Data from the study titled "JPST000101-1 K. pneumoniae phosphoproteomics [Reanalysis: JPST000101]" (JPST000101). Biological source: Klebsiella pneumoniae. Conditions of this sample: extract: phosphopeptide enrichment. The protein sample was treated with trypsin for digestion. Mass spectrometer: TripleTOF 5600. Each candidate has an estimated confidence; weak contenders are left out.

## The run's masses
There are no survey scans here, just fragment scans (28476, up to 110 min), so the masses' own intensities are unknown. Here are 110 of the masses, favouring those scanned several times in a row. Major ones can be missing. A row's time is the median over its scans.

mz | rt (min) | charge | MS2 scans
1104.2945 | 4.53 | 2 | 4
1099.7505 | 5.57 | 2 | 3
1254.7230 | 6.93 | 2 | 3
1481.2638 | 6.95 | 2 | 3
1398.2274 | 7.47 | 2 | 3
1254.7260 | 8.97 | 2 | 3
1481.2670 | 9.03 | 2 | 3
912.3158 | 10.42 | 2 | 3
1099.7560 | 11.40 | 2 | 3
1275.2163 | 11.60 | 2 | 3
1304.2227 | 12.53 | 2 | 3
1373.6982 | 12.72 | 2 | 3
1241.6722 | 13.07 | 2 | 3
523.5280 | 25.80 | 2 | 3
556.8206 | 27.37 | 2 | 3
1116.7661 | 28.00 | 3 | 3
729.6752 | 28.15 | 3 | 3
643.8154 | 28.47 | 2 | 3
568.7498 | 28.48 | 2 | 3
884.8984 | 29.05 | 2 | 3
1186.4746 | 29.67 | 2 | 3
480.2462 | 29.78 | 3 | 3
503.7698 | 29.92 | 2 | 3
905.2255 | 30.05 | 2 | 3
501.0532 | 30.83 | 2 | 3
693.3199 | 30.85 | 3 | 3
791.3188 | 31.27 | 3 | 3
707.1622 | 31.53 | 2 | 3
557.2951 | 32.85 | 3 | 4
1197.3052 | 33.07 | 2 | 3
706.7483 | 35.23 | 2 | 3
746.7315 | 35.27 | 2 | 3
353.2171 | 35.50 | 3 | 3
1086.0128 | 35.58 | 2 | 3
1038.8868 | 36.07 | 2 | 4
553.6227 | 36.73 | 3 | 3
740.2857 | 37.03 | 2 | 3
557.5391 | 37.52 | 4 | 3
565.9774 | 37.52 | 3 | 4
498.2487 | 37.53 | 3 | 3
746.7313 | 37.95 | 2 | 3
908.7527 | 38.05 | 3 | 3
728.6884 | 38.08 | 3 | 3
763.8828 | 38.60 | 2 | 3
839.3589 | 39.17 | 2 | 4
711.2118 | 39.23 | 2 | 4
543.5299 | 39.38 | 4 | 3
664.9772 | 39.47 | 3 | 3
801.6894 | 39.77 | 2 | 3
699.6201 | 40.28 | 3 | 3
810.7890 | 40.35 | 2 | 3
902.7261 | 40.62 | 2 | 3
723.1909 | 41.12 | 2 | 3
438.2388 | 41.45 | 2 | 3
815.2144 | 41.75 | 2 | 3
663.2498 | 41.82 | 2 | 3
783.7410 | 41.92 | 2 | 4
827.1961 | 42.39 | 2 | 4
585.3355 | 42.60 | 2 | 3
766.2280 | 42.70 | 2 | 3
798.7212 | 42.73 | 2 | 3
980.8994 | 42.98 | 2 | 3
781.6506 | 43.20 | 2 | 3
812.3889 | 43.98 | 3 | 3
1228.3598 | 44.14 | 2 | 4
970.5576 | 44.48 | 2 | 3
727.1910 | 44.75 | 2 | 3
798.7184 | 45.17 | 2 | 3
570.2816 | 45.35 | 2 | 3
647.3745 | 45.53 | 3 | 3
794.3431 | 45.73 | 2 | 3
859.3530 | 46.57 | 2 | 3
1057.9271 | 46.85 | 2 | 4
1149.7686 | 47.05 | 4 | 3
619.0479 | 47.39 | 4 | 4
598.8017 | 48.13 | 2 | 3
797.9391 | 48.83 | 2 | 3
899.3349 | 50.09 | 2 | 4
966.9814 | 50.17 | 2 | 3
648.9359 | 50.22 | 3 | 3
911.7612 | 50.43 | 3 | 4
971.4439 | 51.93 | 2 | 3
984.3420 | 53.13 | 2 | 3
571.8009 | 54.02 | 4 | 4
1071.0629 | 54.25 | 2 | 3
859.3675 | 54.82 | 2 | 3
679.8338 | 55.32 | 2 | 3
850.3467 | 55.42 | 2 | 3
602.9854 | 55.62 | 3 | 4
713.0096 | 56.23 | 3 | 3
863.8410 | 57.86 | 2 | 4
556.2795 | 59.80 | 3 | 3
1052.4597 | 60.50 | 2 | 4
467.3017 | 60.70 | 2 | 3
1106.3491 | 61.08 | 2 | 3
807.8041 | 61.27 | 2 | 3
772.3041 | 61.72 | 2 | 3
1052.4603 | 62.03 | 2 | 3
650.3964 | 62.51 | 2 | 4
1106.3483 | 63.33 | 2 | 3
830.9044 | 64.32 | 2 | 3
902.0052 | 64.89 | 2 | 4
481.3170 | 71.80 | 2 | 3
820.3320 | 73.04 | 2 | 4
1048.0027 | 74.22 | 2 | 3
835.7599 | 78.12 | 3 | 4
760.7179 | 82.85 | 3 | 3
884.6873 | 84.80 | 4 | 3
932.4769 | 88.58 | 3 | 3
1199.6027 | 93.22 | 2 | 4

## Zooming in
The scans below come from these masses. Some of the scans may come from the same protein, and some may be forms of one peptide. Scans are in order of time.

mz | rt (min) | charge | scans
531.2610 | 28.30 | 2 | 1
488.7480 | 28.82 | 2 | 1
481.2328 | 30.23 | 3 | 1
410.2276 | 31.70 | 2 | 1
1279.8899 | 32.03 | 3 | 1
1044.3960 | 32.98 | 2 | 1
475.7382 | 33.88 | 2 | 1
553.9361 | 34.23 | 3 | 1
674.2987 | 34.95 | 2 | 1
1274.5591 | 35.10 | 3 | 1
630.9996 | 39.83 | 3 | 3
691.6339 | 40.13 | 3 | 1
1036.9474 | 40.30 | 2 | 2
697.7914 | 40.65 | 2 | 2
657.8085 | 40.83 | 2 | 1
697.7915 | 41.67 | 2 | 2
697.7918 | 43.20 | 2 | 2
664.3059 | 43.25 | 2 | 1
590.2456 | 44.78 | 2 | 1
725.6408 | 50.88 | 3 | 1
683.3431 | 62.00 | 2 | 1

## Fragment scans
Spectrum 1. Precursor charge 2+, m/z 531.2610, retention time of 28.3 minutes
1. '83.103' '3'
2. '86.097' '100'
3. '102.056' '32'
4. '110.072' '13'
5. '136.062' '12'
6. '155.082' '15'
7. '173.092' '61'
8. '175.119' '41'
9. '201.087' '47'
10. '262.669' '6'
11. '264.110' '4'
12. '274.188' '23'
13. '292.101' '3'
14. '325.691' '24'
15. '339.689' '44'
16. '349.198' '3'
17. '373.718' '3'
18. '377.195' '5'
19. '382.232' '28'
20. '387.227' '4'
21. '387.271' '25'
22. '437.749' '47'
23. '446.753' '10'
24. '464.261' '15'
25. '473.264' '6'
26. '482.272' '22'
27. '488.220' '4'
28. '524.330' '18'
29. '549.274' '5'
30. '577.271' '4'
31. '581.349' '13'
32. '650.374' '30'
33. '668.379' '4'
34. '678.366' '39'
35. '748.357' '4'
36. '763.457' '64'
Matched peaks: {"y_1": 175.119, "y_2": 274.188, "y_3": 387.271, "y_4": 524.330, "y_4(2+)": 262.669, "y_5": 581.349, "y_6": 748.357, "b_2": 201.087, "y_6-H3PO4": 650.374, "y_6-H3PO4(2+)": 325.691, "y_7-H3PO4": 763.457, "y_7-H3PO4(2+)": 382.232, "y_8-H3PO4(2+)": 446.753, "b_6-H3PO4": 577.271, "a_2": 173.092, "precursor-H3PO4(2+)": 482.272, "immonium L/I": 86.097, "immonium E": 102.056, "immonium H": 110.072}
Candidates, best first: {"AEIS[Phospho]GHIVR": "99%"}
Protein: Biotin carboxyl carrier protein of acetyl-CoA carboxylase (accB, A6TES2)

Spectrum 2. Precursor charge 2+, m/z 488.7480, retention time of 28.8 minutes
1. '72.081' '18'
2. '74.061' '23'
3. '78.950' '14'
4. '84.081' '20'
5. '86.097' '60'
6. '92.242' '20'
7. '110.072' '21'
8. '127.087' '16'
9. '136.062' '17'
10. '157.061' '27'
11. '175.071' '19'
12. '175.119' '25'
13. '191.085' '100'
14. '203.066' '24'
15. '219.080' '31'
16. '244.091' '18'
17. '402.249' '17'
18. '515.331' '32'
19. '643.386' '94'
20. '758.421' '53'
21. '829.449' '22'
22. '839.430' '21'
Matched peaks: {"y_1": 175.119, "y_3": 402.249, "y_4": 515.331, "y_6": 643.386, "y_7": 758.421, "y_8": 829.449, "b_2": 219.080, "a_2": 191.085, "internal-ADG": 244.091, "immonium L/I": 86.097}
Candidates, best first: {"M[Oxidation]ADGALLNR": "99%"}
Protein: Periplasmic trehalase (treA_1, A0A377WZ80)

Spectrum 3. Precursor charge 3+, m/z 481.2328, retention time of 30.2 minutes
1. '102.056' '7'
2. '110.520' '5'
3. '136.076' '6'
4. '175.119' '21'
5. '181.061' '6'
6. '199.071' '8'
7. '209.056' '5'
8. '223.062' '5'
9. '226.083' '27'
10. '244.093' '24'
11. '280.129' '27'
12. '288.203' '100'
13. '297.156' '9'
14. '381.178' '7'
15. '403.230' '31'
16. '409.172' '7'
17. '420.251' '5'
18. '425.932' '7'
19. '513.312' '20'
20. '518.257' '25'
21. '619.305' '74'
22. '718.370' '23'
Matched peaks: no ion series assigned
Candidates, best first: unidentified

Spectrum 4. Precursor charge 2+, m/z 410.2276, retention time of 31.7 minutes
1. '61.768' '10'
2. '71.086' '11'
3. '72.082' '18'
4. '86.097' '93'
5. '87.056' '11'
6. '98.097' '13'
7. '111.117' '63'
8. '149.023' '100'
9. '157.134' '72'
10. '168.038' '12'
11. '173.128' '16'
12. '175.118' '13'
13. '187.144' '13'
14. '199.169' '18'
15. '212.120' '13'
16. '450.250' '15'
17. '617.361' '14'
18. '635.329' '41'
Matched peaks: {"y_1": 175.118, "y_4": 450.250, "y_6": 635.329, "a_2": 157.134, "immonium L/I": 86.097, "immonium N": 87.056}
Candidates, best first: {"ALNAAGFR": "65%"}
Protein: Small ribosomal subunit protein uS11 (rpsK, A6TEV0), if the peptide is right

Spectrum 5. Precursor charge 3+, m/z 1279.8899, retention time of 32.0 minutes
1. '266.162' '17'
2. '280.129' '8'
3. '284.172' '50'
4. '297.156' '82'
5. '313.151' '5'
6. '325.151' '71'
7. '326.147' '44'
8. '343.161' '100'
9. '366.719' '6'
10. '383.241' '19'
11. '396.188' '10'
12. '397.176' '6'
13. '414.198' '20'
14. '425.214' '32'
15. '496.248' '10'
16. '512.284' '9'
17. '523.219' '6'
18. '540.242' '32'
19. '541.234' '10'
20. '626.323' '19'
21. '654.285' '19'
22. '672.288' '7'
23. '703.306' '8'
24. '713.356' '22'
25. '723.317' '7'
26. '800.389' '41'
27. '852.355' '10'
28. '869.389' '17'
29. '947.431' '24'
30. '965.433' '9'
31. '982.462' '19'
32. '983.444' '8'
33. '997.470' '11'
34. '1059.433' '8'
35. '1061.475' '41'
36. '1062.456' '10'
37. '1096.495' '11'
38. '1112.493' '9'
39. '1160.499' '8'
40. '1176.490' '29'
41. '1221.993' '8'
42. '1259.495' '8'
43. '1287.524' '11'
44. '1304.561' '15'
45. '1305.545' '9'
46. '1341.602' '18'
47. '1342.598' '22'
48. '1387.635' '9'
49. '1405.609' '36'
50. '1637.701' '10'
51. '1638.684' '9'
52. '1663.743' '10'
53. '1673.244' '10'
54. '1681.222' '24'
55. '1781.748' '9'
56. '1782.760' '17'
Matched peaks: {"y_2": 284.172, "y_3": 383.241, "y_4": 512.284, "y_5": 626.323, "y_6": 713.356, "y_7": 800.389, "y_8": 947.431, "y_9": 1061.475, "y_10": 1176.490, "y_11": 1304.561, "y_12": 1405.609, "y_12(2+)": 703.306, "y_14": 1637.701, "y_16": 1781.748, "y_24(2+)": 1221.993, "y_26(2+)": 1342.598, "b_3": 343.161, "b_4": 414.198, "y_2-H2O": 266.162, "y_9-CH4SO": 997.470, "y_10-CH4SO": 1112.493, "y_11-NH3": 1287.524, "y_12-CH4SO": 1341.602, "b_3-H2O": 325.151, "b_4-H2O": 396.188, "b_4-NH3": 397.176, "internal-PNN": 326.147, "internal-PNNV": 425.214, "internal-PNNVD": 540.242, "internal-PNNVDN": 654.285, "y_16 isotope": 1782.760}
Candidates, best first: {"ENVAPNNVDNSQINSGSGGTTGSTMTQDNM[Oxidation]SSNEVHK": "90%"}
Protein: Putative homeobox protein (FME62_09190, A0A1B2ZHX9)

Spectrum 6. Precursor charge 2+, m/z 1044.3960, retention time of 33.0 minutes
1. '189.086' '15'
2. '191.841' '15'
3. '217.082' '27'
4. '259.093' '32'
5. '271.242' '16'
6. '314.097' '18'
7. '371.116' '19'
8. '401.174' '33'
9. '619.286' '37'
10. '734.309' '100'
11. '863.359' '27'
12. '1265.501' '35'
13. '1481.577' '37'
Matched peaks: {"b_3": 401.174, "b_5": 619.286, "b_6": 734.309, "b_7": 863.359, "b_11": 1265.501, "b_13": 1481.577, "y_2-H2O": 259.093, "internal-SE-CO": 189.086, "internal-SE": 217.082}
Candidates, best first: {"REDFAN[Deamidated]ETADDSEAGDSEE": "90%"}
Protein: Small ribosomal subunit protein bS6 (rpsF, A6THB1)

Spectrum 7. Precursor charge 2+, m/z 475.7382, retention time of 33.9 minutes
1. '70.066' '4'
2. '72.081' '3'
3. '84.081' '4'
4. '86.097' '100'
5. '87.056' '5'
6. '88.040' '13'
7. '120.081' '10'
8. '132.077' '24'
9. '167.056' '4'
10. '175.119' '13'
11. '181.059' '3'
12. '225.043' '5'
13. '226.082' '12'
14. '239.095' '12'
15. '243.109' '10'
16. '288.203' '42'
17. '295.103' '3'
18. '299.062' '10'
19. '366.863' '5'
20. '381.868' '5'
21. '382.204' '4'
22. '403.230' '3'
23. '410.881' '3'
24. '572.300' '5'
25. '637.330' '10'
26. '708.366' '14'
Matched peaks: {"y_1": 175.119, "y_2": 288.203, "y_3": 403.230, "y_5": 637.330, "y_6": 708.366, "b_2": 243.109, "b_2-NH3": 226.082, "a_1": 87.056, "immonium L/I": 86.097, "immonium D": 88.040, "immonium F": 120.081}
Candidates, best first: {"NQASFDLR": "99%"}
Protein: Periplasmic trehalase (treA_1, A0A377WZ80)

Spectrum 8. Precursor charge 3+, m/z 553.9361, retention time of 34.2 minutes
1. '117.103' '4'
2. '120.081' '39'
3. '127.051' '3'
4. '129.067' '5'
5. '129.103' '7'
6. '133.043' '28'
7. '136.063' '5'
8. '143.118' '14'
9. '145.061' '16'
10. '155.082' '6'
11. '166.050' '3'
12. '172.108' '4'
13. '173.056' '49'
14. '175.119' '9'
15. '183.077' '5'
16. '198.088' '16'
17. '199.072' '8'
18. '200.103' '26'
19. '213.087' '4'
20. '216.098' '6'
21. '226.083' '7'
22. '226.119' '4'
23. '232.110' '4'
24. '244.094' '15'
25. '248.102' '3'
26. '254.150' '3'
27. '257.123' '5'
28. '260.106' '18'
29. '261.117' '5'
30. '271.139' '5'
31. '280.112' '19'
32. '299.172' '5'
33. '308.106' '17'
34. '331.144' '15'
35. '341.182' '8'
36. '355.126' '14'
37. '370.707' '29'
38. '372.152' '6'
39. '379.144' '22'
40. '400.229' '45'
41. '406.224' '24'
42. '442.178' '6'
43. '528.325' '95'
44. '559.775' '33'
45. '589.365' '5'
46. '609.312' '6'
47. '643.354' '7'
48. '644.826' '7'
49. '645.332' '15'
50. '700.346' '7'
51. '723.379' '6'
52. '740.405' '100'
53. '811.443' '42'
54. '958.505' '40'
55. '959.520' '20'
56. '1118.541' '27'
Matched peaks: {"y_1": 175.119, "y_3": 400.229, "y_4": 528.325, "y_5": 643.354, "y_6": 740.405, "y_6(2+)": 370.707, "y_7": 811.443, "y_7(2+)": 406.224, "y_8": 958.505, "y_9": 1118.541, "y_9(2+)": 559.775, "y_10(2+)": 609.312, "y_11(2+)": 644.826, "b_2": 173.056, "b_3": 244.094, "b_4": 372.152, "y_6-NH3": 723.379, "y_12-NH3(2+)": 700.346, "b_3-H2O": 226.083, "b_4-NH3": 355.126, "a_2": 145.061, "a_3": 216.098, "internal-GA": 129.067, "internal-AQ-CO": 172.108, "internal-AQ": 200.103, "internal-PD": 213.087, "internal-PQ": 226.119, "internal-VC[Carbamidomethyl]-CO": 232.110, "internal-GAQ": 257.123, "internal-VC[Carbamidomethyl]": 260.106, "internal-AQA": 271.139, "internal-C[Carbamidomethyl]F-CO": 280.112, "internal-QAV": 299.172, "internal-C[Carbamidomethyl]F": 308.106, "internal-AVC[Carbamidomethyl]": 331.144, "internal-PDK": 341.182, "internal-C[Carbamidomethyl]FA": 379.144, "immonium F": 120.081, "immonium C(cam)": 133.043}
Candidates, best first: {"N[Deamidated]GAQAVC[Carbamidomethyl]FAPDKPQR": "95%"}
Protein: Glyoxalase (elbB, A0A378B3S0)

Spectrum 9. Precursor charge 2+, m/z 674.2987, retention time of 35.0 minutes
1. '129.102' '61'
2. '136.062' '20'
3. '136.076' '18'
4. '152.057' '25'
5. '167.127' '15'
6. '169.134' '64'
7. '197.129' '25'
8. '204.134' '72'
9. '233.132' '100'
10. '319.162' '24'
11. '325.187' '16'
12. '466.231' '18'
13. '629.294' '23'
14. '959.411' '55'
Matched peaks: {"y_2": 204.134, "y_3": 319.162, "y_4": 466.231, "y_5": 629.294, "y_8": 959.411, "y_1-H2O": 129.102, "b_2-CH4SO": 197.129, "b_3-CH4SO": 325.187, "a_2": 233.132, "immonium Y": 136.076}
Candidates, best first: {"M[Oxidation]LQSNEYFDGK": "99%"}
Protein: Pyrimidine/purine nucleoside phosphorylase (ppnP, A6T5B6)

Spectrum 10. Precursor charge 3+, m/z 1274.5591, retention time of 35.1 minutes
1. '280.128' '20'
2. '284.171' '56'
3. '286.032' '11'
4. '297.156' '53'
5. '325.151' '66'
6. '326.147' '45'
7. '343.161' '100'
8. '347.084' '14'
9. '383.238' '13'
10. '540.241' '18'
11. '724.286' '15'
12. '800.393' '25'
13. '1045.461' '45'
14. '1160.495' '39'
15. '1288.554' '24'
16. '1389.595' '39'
Compared with scan 5, this peptide measures about 15.99 Da lighter. Recurring here: scan 5's b_3, y_2, y_3 and y_7. Shifted by that mass: scan 5's y_9 to 1045.461, y_10 to 1160.495, y_11 to 1288.554, y_12 to 1389.595.
Matched peaks: {"y_2": 284.171, "y_3": 383.238, "y_7": 800.393, "y_9": 1045.461, "y_10": 1160.495, "y_11": 1288.554, "y_12": 1389.595, "b_3": 343.161, "b_3-H2O": 325.151, "internal-PNN": 326.147, "internal-PNNVD": 540.241}
Candidates, best first: {"ENVAPNNVDNSQINSGSGGTTGSTMTQDNMSSNEVHK": "60%"}
Protein: Putative homeobox protein (FME62_09190, A0A1B2ZHX9), if the peptide is right

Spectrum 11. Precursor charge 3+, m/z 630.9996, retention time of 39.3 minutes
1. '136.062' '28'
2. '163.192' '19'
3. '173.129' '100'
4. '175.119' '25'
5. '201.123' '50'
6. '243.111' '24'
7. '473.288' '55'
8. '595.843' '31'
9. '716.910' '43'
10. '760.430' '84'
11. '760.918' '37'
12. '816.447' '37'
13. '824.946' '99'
Matched peaks: {"y_1": 175.119, "y_4": 473.288, "y_10(2+)": 595.843, "y_12(2+)": 716.910, "y_13(2+)": 760.430, "y_14(2+)": 824.946, "b_2": 243.111, "y_14-NH3(2+)": 816.447}
Candidates, best first: {"NQESELVIHRPN[Deamidated]GQIR": "85%"}
Protein: DUF2188 domain-containing protein (FME62_29315, A0A9Q7GC39)

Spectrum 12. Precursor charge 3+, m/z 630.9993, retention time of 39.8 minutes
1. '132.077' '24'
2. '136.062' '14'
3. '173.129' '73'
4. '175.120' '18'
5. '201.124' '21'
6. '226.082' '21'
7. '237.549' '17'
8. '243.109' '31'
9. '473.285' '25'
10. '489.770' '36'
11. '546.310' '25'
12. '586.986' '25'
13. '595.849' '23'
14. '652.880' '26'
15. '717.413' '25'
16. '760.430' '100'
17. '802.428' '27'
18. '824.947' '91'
Same precursor as scan 11. The peaks in common include scan 11's b_2, y_1, y_4, y_10(2+), y_13(2+) and y_14(2+).
Matched peaks: {"y_1": 175.120, "y_4": 473.285, "y_8(2+)": 489.770, "y_9(2+)": 546.310, "y_10(2+)": 595.849, "y_13(2+)": 760.430, "y_14(2+)": 824.947, "b_2": 243.109, "b_2-NH3": 226.082}
Candidates, best first: {"NQESELVIHRPN[Deamidated]GQIR": "85%"}
Protein: DUF2188 domain-containing protein (FME62_29315, A0A9Q7GC39)

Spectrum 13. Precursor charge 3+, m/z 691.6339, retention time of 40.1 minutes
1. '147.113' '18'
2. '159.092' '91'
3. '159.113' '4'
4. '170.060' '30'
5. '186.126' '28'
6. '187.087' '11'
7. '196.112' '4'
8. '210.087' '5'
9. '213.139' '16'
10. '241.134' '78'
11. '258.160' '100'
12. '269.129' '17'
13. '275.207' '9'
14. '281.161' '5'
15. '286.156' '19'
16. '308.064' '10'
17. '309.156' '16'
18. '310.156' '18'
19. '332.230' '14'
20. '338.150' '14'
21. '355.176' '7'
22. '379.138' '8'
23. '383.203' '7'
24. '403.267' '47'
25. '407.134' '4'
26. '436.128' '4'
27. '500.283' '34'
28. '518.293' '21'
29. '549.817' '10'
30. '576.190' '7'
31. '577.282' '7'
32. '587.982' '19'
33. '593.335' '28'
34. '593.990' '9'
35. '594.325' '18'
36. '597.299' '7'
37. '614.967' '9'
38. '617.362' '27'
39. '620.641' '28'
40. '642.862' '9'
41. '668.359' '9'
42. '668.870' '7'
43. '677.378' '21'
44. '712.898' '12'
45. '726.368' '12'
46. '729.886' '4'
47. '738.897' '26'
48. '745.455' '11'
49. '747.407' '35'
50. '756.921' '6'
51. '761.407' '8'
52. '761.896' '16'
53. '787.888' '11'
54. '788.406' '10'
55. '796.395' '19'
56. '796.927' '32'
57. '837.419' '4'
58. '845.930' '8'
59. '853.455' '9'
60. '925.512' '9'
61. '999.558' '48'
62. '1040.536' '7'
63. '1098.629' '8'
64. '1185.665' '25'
Matched peaks: {"y_1": 147.113, "y_2": 275.207, "y_3": 332.230, "y_4": 403.267, "y_5": 518.293, "y_6": 617.362, "y_7": 745.455, "b_2": 286.156, "y_5-H2O": 500.283, "y_10-H3PO4": 999.558, "y_11-H3PO4": 1098.629, "y_11-H3PO4(2+)": 549.817, "y_12-H3PO4": 1185.665, "y_12-H3PO4(2+)": 593.335, "y_13-H3PO4(2+)": 642.862, "y_14-H3PO4(2+)": 726.368, "b_3-H3PO4": 355.176, "a_2": 258.160, "immonium W": 159.092}
Candidates, best first: {"WVS[Phospho]AS[Phospho]VSVGS[Phospho]QKVDAGKK": "99%"}
Protein: VWA domain-containing protein (EAO17_29435, A0ABD7J463)

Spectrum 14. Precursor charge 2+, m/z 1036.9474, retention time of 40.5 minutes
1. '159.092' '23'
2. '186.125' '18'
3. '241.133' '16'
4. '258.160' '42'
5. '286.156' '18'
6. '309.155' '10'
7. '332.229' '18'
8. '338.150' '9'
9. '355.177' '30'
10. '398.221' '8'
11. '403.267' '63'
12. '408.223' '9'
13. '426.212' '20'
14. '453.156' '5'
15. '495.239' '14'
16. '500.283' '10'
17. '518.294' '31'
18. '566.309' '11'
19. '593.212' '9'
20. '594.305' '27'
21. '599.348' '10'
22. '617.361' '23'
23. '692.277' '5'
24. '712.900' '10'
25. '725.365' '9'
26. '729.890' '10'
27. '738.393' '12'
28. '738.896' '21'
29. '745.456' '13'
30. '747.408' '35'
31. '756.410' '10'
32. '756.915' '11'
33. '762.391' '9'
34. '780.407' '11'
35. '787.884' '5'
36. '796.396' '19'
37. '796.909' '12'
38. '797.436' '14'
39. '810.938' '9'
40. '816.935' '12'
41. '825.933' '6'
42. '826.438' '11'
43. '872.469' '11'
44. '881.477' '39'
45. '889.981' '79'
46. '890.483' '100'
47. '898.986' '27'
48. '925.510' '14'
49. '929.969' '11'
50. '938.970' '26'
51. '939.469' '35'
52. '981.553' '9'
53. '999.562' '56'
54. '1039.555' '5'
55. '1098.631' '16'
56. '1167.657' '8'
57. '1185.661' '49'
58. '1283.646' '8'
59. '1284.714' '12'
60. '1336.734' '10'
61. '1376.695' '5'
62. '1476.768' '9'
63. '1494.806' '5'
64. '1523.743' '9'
The same neutral mass as scan 13, at another charge and at about the same time. Recurring here: scan 13's b_2, y_3, y_4, y_5, y_6 and y_7.
Matched peaks: {"y_3": 332.229, "y_4": 403.267, "y_5": 518.294, "y_6": 617.361, "y_7": 745.456, "y_12": 1283.646, "b_2": 286.156, "b_3": 453.156, "y_5-H2O": 500.283, "y_6-H2O": 599.348, "y_10-H3PO4": 999.562, "y_11-H3PO4": 1098.631, "y_12-H3PO4": 1185.661, "y_13-H3PO4": 1284.714, "b_3-H3PO4": 355.177, "b_4-H3PO4": 426.212, "b_5-H3PO4": 593.212, "b_6-H3PO4": 692.277, "a_2": 258.160, "immonium W": 159.092}
Candidates, best first: {"WVS[Phospho]AS[Phospho]VSVGS[Phospho]QKVDAGKK": "99%"}
Protein: VWA domain-containing protein (EAO17_29435, A0ABD7J463)

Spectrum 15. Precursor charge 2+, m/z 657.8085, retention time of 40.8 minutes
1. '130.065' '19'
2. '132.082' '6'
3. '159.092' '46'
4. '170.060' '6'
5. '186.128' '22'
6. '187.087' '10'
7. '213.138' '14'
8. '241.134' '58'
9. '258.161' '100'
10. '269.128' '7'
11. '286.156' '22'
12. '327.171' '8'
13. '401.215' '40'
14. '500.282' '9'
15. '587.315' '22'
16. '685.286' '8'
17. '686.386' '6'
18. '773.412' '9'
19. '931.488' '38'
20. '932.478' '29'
Matched peaks: {"y_6": 685.286, "b_2": 286.156, "y_4-H3PO4": 401.215, "y_5-H3PO4": 500.282, "y_6-H3PO4": 587.315, "y_7-H3PO4": 686.386, "y_8-H3PO4": 773.412, "y_10-H3PO4": 931.488, "a_2": 258.161, "immonium W": 159.092}
Candidates, best first: {"WVSASVSVGS[Phospho]QK": "98%"}
Protein: VWA domain-containing protein (EAO17_29435, A0ABD7J463)

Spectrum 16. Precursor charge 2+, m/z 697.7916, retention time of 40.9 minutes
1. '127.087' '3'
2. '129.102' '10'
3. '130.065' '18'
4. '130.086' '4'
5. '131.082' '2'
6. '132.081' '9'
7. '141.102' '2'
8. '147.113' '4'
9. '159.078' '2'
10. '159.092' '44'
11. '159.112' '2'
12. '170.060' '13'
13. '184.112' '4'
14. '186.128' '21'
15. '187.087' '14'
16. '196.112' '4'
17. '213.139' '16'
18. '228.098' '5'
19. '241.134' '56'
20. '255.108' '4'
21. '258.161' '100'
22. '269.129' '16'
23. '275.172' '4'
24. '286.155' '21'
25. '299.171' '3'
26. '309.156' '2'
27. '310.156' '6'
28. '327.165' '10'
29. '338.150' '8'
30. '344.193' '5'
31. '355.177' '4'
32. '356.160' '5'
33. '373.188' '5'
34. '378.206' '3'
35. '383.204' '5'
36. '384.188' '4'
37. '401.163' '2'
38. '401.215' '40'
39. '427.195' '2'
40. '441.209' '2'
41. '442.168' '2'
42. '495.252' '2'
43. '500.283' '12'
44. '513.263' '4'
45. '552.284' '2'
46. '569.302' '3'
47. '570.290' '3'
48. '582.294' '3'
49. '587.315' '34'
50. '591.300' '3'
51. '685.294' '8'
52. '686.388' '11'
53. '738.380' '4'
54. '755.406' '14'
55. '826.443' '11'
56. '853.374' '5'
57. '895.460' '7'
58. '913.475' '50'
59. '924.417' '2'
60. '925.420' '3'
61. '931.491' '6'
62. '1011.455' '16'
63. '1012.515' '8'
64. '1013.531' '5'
Matched peaks: {"y_1": 147.113, "y_2": 275.172, "y_3": 442.168, "y_6": 685.294, "b_2": 286.155, "b_3": 373.188, "y_1-H2O": 129.102, "y_1-NH3": 130.086, "y_3-H3PO4": 344.193, "y_4-H3PO4": 401.215, "y_5-H3PO4": 500.283, "y_6-H3PO4": 587.315, "y_7-H3PO4": 686.388, "y_8-H3PO4": 853.374, "y_8-H3PO4(2+)": 427.195, "y_9-H3PO4": 924.417, "y_10-H3PO4": 1011.455, "b_3-H2O": 355.177, "a_2": 258.161, "internal-SA-CO": 131.082, "internal-SA": 159.078, "immonium W": 159.092}
Candidates, best first: {"WVSAS[Phospho]VSVGS[Phospho]QK": "99%"}
Protein: VWA domain-containing protein (EAO17_29435, A0ABD7J463)

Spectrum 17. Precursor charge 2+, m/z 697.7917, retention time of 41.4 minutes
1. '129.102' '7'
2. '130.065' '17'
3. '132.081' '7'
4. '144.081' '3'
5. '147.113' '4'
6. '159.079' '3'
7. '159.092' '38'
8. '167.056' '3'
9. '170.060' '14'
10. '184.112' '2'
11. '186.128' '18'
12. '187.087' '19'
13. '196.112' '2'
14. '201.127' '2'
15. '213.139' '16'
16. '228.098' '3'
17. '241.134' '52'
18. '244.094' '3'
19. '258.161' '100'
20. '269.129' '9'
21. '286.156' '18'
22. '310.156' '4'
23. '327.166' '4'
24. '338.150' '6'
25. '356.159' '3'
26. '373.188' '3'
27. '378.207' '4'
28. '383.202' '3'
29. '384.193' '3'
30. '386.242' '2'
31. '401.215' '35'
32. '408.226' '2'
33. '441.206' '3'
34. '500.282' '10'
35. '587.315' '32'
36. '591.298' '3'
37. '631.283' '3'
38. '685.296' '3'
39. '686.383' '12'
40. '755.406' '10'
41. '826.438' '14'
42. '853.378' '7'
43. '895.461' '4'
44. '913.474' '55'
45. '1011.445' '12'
The same precursor as scan 16. Recurring here: scan 16's b_2, b_3, y_1 and y_6.
Matched peaks: {"y_1": 147.113, "y_6": 685.296, "b_2": 286.156, "b_3": 373.188, "y_1-H2O": 129.102, "y_4-H3PO4": 401.215, "y_5-H3PO4": 500.282, "y_6-H3PO4": 587.315, "y_7-H3PO4": 686.383, "y_8-H3PO4": 853.378, "y_10-H3PO4": 1011.445, "a_2": 258.161, "immonium W": 159.092}
Candidates, best first: {"WVSAS[Phospho]VSVGS[Phospho]QK": "95%"}
Protein: VWA domain-containing protein (EAO17_29435, A0ABD7J463)

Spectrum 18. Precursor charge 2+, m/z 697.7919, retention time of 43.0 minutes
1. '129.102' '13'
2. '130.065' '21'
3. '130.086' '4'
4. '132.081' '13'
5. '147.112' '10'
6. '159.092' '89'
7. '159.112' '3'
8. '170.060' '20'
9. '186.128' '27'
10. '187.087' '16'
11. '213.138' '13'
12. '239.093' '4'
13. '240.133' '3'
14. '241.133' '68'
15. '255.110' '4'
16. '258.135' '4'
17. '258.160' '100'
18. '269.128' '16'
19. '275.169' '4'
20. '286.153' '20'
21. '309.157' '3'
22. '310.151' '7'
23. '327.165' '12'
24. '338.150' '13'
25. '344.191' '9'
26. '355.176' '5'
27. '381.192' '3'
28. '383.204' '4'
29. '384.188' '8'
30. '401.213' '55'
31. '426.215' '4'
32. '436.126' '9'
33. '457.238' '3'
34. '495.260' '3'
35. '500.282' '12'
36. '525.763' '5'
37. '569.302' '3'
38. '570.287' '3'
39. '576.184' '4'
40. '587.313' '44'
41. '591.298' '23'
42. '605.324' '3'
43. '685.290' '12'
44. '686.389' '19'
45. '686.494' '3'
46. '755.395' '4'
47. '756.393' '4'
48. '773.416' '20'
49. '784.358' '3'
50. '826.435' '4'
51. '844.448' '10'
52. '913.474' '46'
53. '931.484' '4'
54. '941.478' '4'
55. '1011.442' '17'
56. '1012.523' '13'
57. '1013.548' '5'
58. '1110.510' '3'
Same precursor as scan 17, but 2 min later. A modification may sit on another residue here, which would move the fragments between the two sites. The peaks in common include that scan's b_2, y_1 and y_6.
Matched peaks: {"y_1": 147.112, "y_2": 275.169, "y_6": 685.290, "y_7": 784.358, "b_2": 286.153, "y_1-H2O": 129.102, "y_1-NH3": 130.086, "y_3-H3PO4": 344.191, "y_4-H3PO4": 401.213, "y_5-H3PO4": 500.282, "y_6-H3PO4": 587.313, "y_8-H3PO4": 773.416, "y_9-H3PO4": 844.448, "y_10-H3PO4": 1011.442, "y_11-H3PO4": 1110.510, "b_3-H3PO4": 355.176, "b_4-H3PO4": 426.215, "a_2": 258.160, "immonium W": 159.092}
Candidates, best first: {"WVS[Phospho]ASVSVGS[Phospho]QK": "99%"}
Protein: VWA domain-containing protein (EAO17_29435, A0ABD7J463)

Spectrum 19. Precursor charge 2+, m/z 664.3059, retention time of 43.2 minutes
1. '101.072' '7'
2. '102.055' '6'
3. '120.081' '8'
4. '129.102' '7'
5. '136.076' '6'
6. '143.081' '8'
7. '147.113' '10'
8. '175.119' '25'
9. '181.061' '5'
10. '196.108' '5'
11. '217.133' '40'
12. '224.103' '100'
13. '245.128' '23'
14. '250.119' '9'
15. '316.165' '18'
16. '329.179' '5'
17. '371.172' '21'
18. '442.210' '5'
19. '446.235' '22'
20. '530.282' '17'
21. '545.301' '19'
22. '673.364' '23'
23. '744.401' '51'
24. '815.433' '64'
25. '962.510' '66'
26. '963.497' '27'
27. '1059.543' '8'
Matched peaks: {"y_1": 175.119, "y_4": 446.235, "y_5": 545.301, "y_6": 673.364, "y_7": 744.401, "y_8": 815.433, "y_9": 962.510, "y_10": 1059.543, "y_10(2+)": 530.282, "internal-AA": 143.081, "internal-PF-CO": 217.133, "internal-PF": 245.128, "internal-PFA": 316.165, "immonium Q": 101.072, "immonium E": 102.055, "immonium F": 120.081}
Candidates, best first: {"ST[Phospho]PFAAQVAAER": "60%", "S[Phospho]TPFAAQVAAER": "40%"}
Protein: Small ribosomal subunit protein uS11 (rpsK, A6TEV0)

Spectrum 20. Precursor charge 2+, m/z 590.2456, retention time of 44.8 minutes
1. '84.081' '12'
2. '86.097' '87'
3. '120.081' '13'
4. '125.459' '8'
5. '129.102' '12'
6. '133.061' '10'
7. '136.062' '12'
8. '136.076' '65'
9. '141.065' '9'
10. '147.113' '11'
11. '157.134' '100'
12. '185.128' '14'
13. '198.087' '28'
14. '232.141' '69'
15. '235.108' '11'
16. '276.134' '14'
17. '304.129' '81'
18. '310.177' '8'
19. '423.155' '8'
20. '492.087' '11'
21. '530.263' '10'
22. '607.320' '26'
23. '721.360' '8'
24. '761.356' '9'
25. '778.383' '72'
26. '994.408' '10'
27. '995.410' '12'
Matched peaks: {"y_2": 232.141, "y_5": 607.320, "y_6": 721.360, "y_7": 778.383, "y_7-NH3": 761.356, "b_2-H3PO4": 141.065, "b_3-H3PO4": 304.129, "internal-AY": 235.108, "immonium L/I": 86.097, "immonium F": 120.081, "immonium Y": 136.076}
Candidates, best first: {"S[Phospho]AYGNFIDGR": "99%"}
Protein: Aldehyde dehydrogenase (aldB_3, A0A2X3F3K3)

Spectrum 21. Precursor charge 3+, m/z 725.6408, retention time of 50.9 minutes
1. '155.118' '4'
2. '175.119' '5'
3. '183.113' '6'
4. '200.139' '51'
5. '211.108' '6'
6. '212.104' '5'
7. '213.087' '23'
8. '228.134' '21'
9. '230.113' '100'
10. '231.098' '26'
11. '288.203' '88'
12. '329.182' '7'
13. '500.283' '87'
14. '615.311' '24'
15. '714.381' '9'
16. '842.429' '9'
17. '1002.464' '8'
Matched peaks: {"y_1": 175.119, "y_2": 288.203, "y_4": 500.283, "y_5": 615.311, "y_6": 714.381, "y_7": 842.429, "y_8": 1002.464, "b_2": 228.134, "b_2-NH3": 211.108, "a_2": 200.139, "internal-DP": 213.087}
Candidates, best first: {"NLS[Phospho]SFAAEGSEC[Carbamidomethyl]QVDPDLR": "30%", "NLSSFAAEGS[Phospho]EC[Carbamidomethyl]QVDPDLR": "30%", "NLSS[Phospho]FAAEGSEC[Carbamidomethyl]QVDPDLR": "25%"}
Protein: Glyoxalase (elbB, A0A378B3S0)

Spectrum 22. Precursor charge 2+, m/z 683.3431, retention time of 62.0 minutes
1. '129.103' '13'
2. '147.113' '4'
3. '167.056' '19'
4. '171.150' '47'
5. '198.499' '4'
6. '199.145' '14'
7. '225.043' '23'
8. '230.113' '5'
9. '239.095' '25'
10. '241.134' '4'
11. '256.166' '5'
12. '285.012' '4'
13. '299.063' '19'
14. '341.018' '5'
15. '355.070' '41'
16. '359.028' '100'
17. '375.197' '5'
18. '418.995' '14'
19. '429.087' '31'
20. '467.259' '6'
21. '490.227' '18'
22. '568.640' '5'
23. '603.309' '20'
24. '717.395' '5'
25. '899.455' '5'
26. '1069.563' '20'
Matched peaks: {"y_1": 147.113, "y_3": 375.197, "y_4": 490.227, "y_5": 603.309, "b_2": 199.145, "b_3": 256.166, "y_1-H2O": 129.103, "y_8-H3PO4": 899.455, "y_10-H3PO4": 1069.563, "a_2": 171.150}
Candidates, best first: {"VVGLS[Phospho]NLLDNNK": "99%"}
Protein: PTS sugar transporter subunit IIB (IE980_13115, A0A927HYL2)

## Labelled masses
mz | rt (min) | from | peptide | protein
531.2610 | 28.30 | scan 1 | AEIS[Phospho]GHIVR | accB
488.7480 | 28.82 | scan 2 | M[Oxidation]ADGALLNR | Periplasmic trehalase (A0A377WZ80)
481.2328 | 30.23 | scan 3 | no label | -
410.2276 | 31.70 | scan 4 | ALNAAGFR (uncertain) | rpsK, if the peptide is right
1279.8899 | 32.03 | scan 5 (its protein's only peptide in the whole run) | ENVAPNNVDNSQINSGSGGTTGSTMTQDNM[Oxidation]SSNEVHK | Putative homeobox protein (A0A1B2ZHX9) (rests on one peptide)
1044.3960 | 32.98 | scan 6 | REDFAN[Deamidated]ETADDSEAGDSEE | rpsF
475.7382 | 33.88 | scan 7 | NQASFDLR | Periplasmic trehalase (A0A377WZ80)
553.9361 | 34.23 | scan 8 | N[Deamidated]GAQAVC[Carbamidomethyl]FAPDKPQR | elbB
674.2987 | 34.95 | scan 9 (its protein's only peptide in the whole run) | M[Oxidation]LQSNEYFDGK | ppnP (rests on one peptide)
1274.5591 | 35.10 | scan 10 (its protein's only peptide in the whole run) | ENVAPNNVDNSQINSGSGGTTGSTMTQDNMSSNEVHK (uncertain) | Putative homeobox protein (A0A1B2ZHX9), if the peptide is right (rests on one peptide)
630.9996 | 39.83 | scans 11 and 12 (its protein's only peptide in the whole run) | NQESELVIHRPN[Deamidated]GQIR | DUF2188 domain-containing protein (A0A9Q7GC39) (rests on one peptide)
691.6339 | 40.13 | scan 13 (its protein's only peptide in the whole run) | WVS[Phospho]AS[Phospho]VSVGS[Phospho]QKVDAGKK | VWA domain-containing protein (A0ABD7J463) (rests on one peptide)
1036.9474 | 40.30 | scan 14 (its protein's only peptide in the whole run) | WVS[Phospho]AS[Phospho]VSVGS[Phospho]QKVDAGKK | VWA domain-containing protein (A0ABD7J463) (rests on one peptide)
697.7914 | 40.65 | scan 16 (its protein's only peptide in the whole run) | WVSAS[Phospho]VSVGS[Phospho]QK | VWA domain-containing protein (A0ABD7J463) (rests on one peptide)
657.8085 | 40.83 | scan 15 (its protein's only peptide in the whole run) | WVSASVSVGS[Phospho]QK | VWA domain-containing protein (A0ABD7J463) (rests on one peptide)
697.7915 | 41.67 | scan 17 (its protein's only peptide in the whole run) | WVSAS[Phospho]VSVGS[Phospho]QK | VWA domain-containing protein (A0ABD7J463) (rests on one peptide)
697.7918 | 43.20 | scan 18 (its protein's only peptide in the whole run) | WVS[Phospho]ASVSVGS[Phospho]QK | VWA domain-containing protein (A0ABD7J463) (rests on one peptide)
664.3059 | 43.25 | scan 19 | ST[Phospho]PFAAQVAAER (site uncertain) | rpsK
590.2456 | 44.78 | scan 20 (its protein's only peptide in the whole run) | S[Phospho]AYGNFIDGR | Aldehyde dehydrogenase (A0A2X3F3K3) (rests on one peptide)
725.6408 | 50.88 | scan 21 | NLS[Phospho]SFAAEGSEC[Carbamidomethyl]QVDPDLR (site uncertain) | elbB
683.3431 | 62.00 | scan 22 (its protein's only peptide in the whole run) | VVGLS[Phospho]NLLDNNK | PTS sugar transporter subunit IIB (A0A927HYL2) (rests on one peptide)

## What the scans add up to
- Scans 2 and 7: 2 peptides of Periplasmic trehalase (treA_1, A0A377WZ80). These scans cover residues 89-96 and 265-273 of its 581 residues.
- Scans 8 and 21: 2 peptides of Glyoxalase (elbB, A0A378B3S0). These scans cover residues 54-68 and 122-140 of its 239 residues.
- Scans 13, 14, 15, 16, 17 and 18: 2 peptides of VWA domain-containing protein (EAO17_29435, A0ABD7J463). These scans cover residues 176-193 of its 212 residues.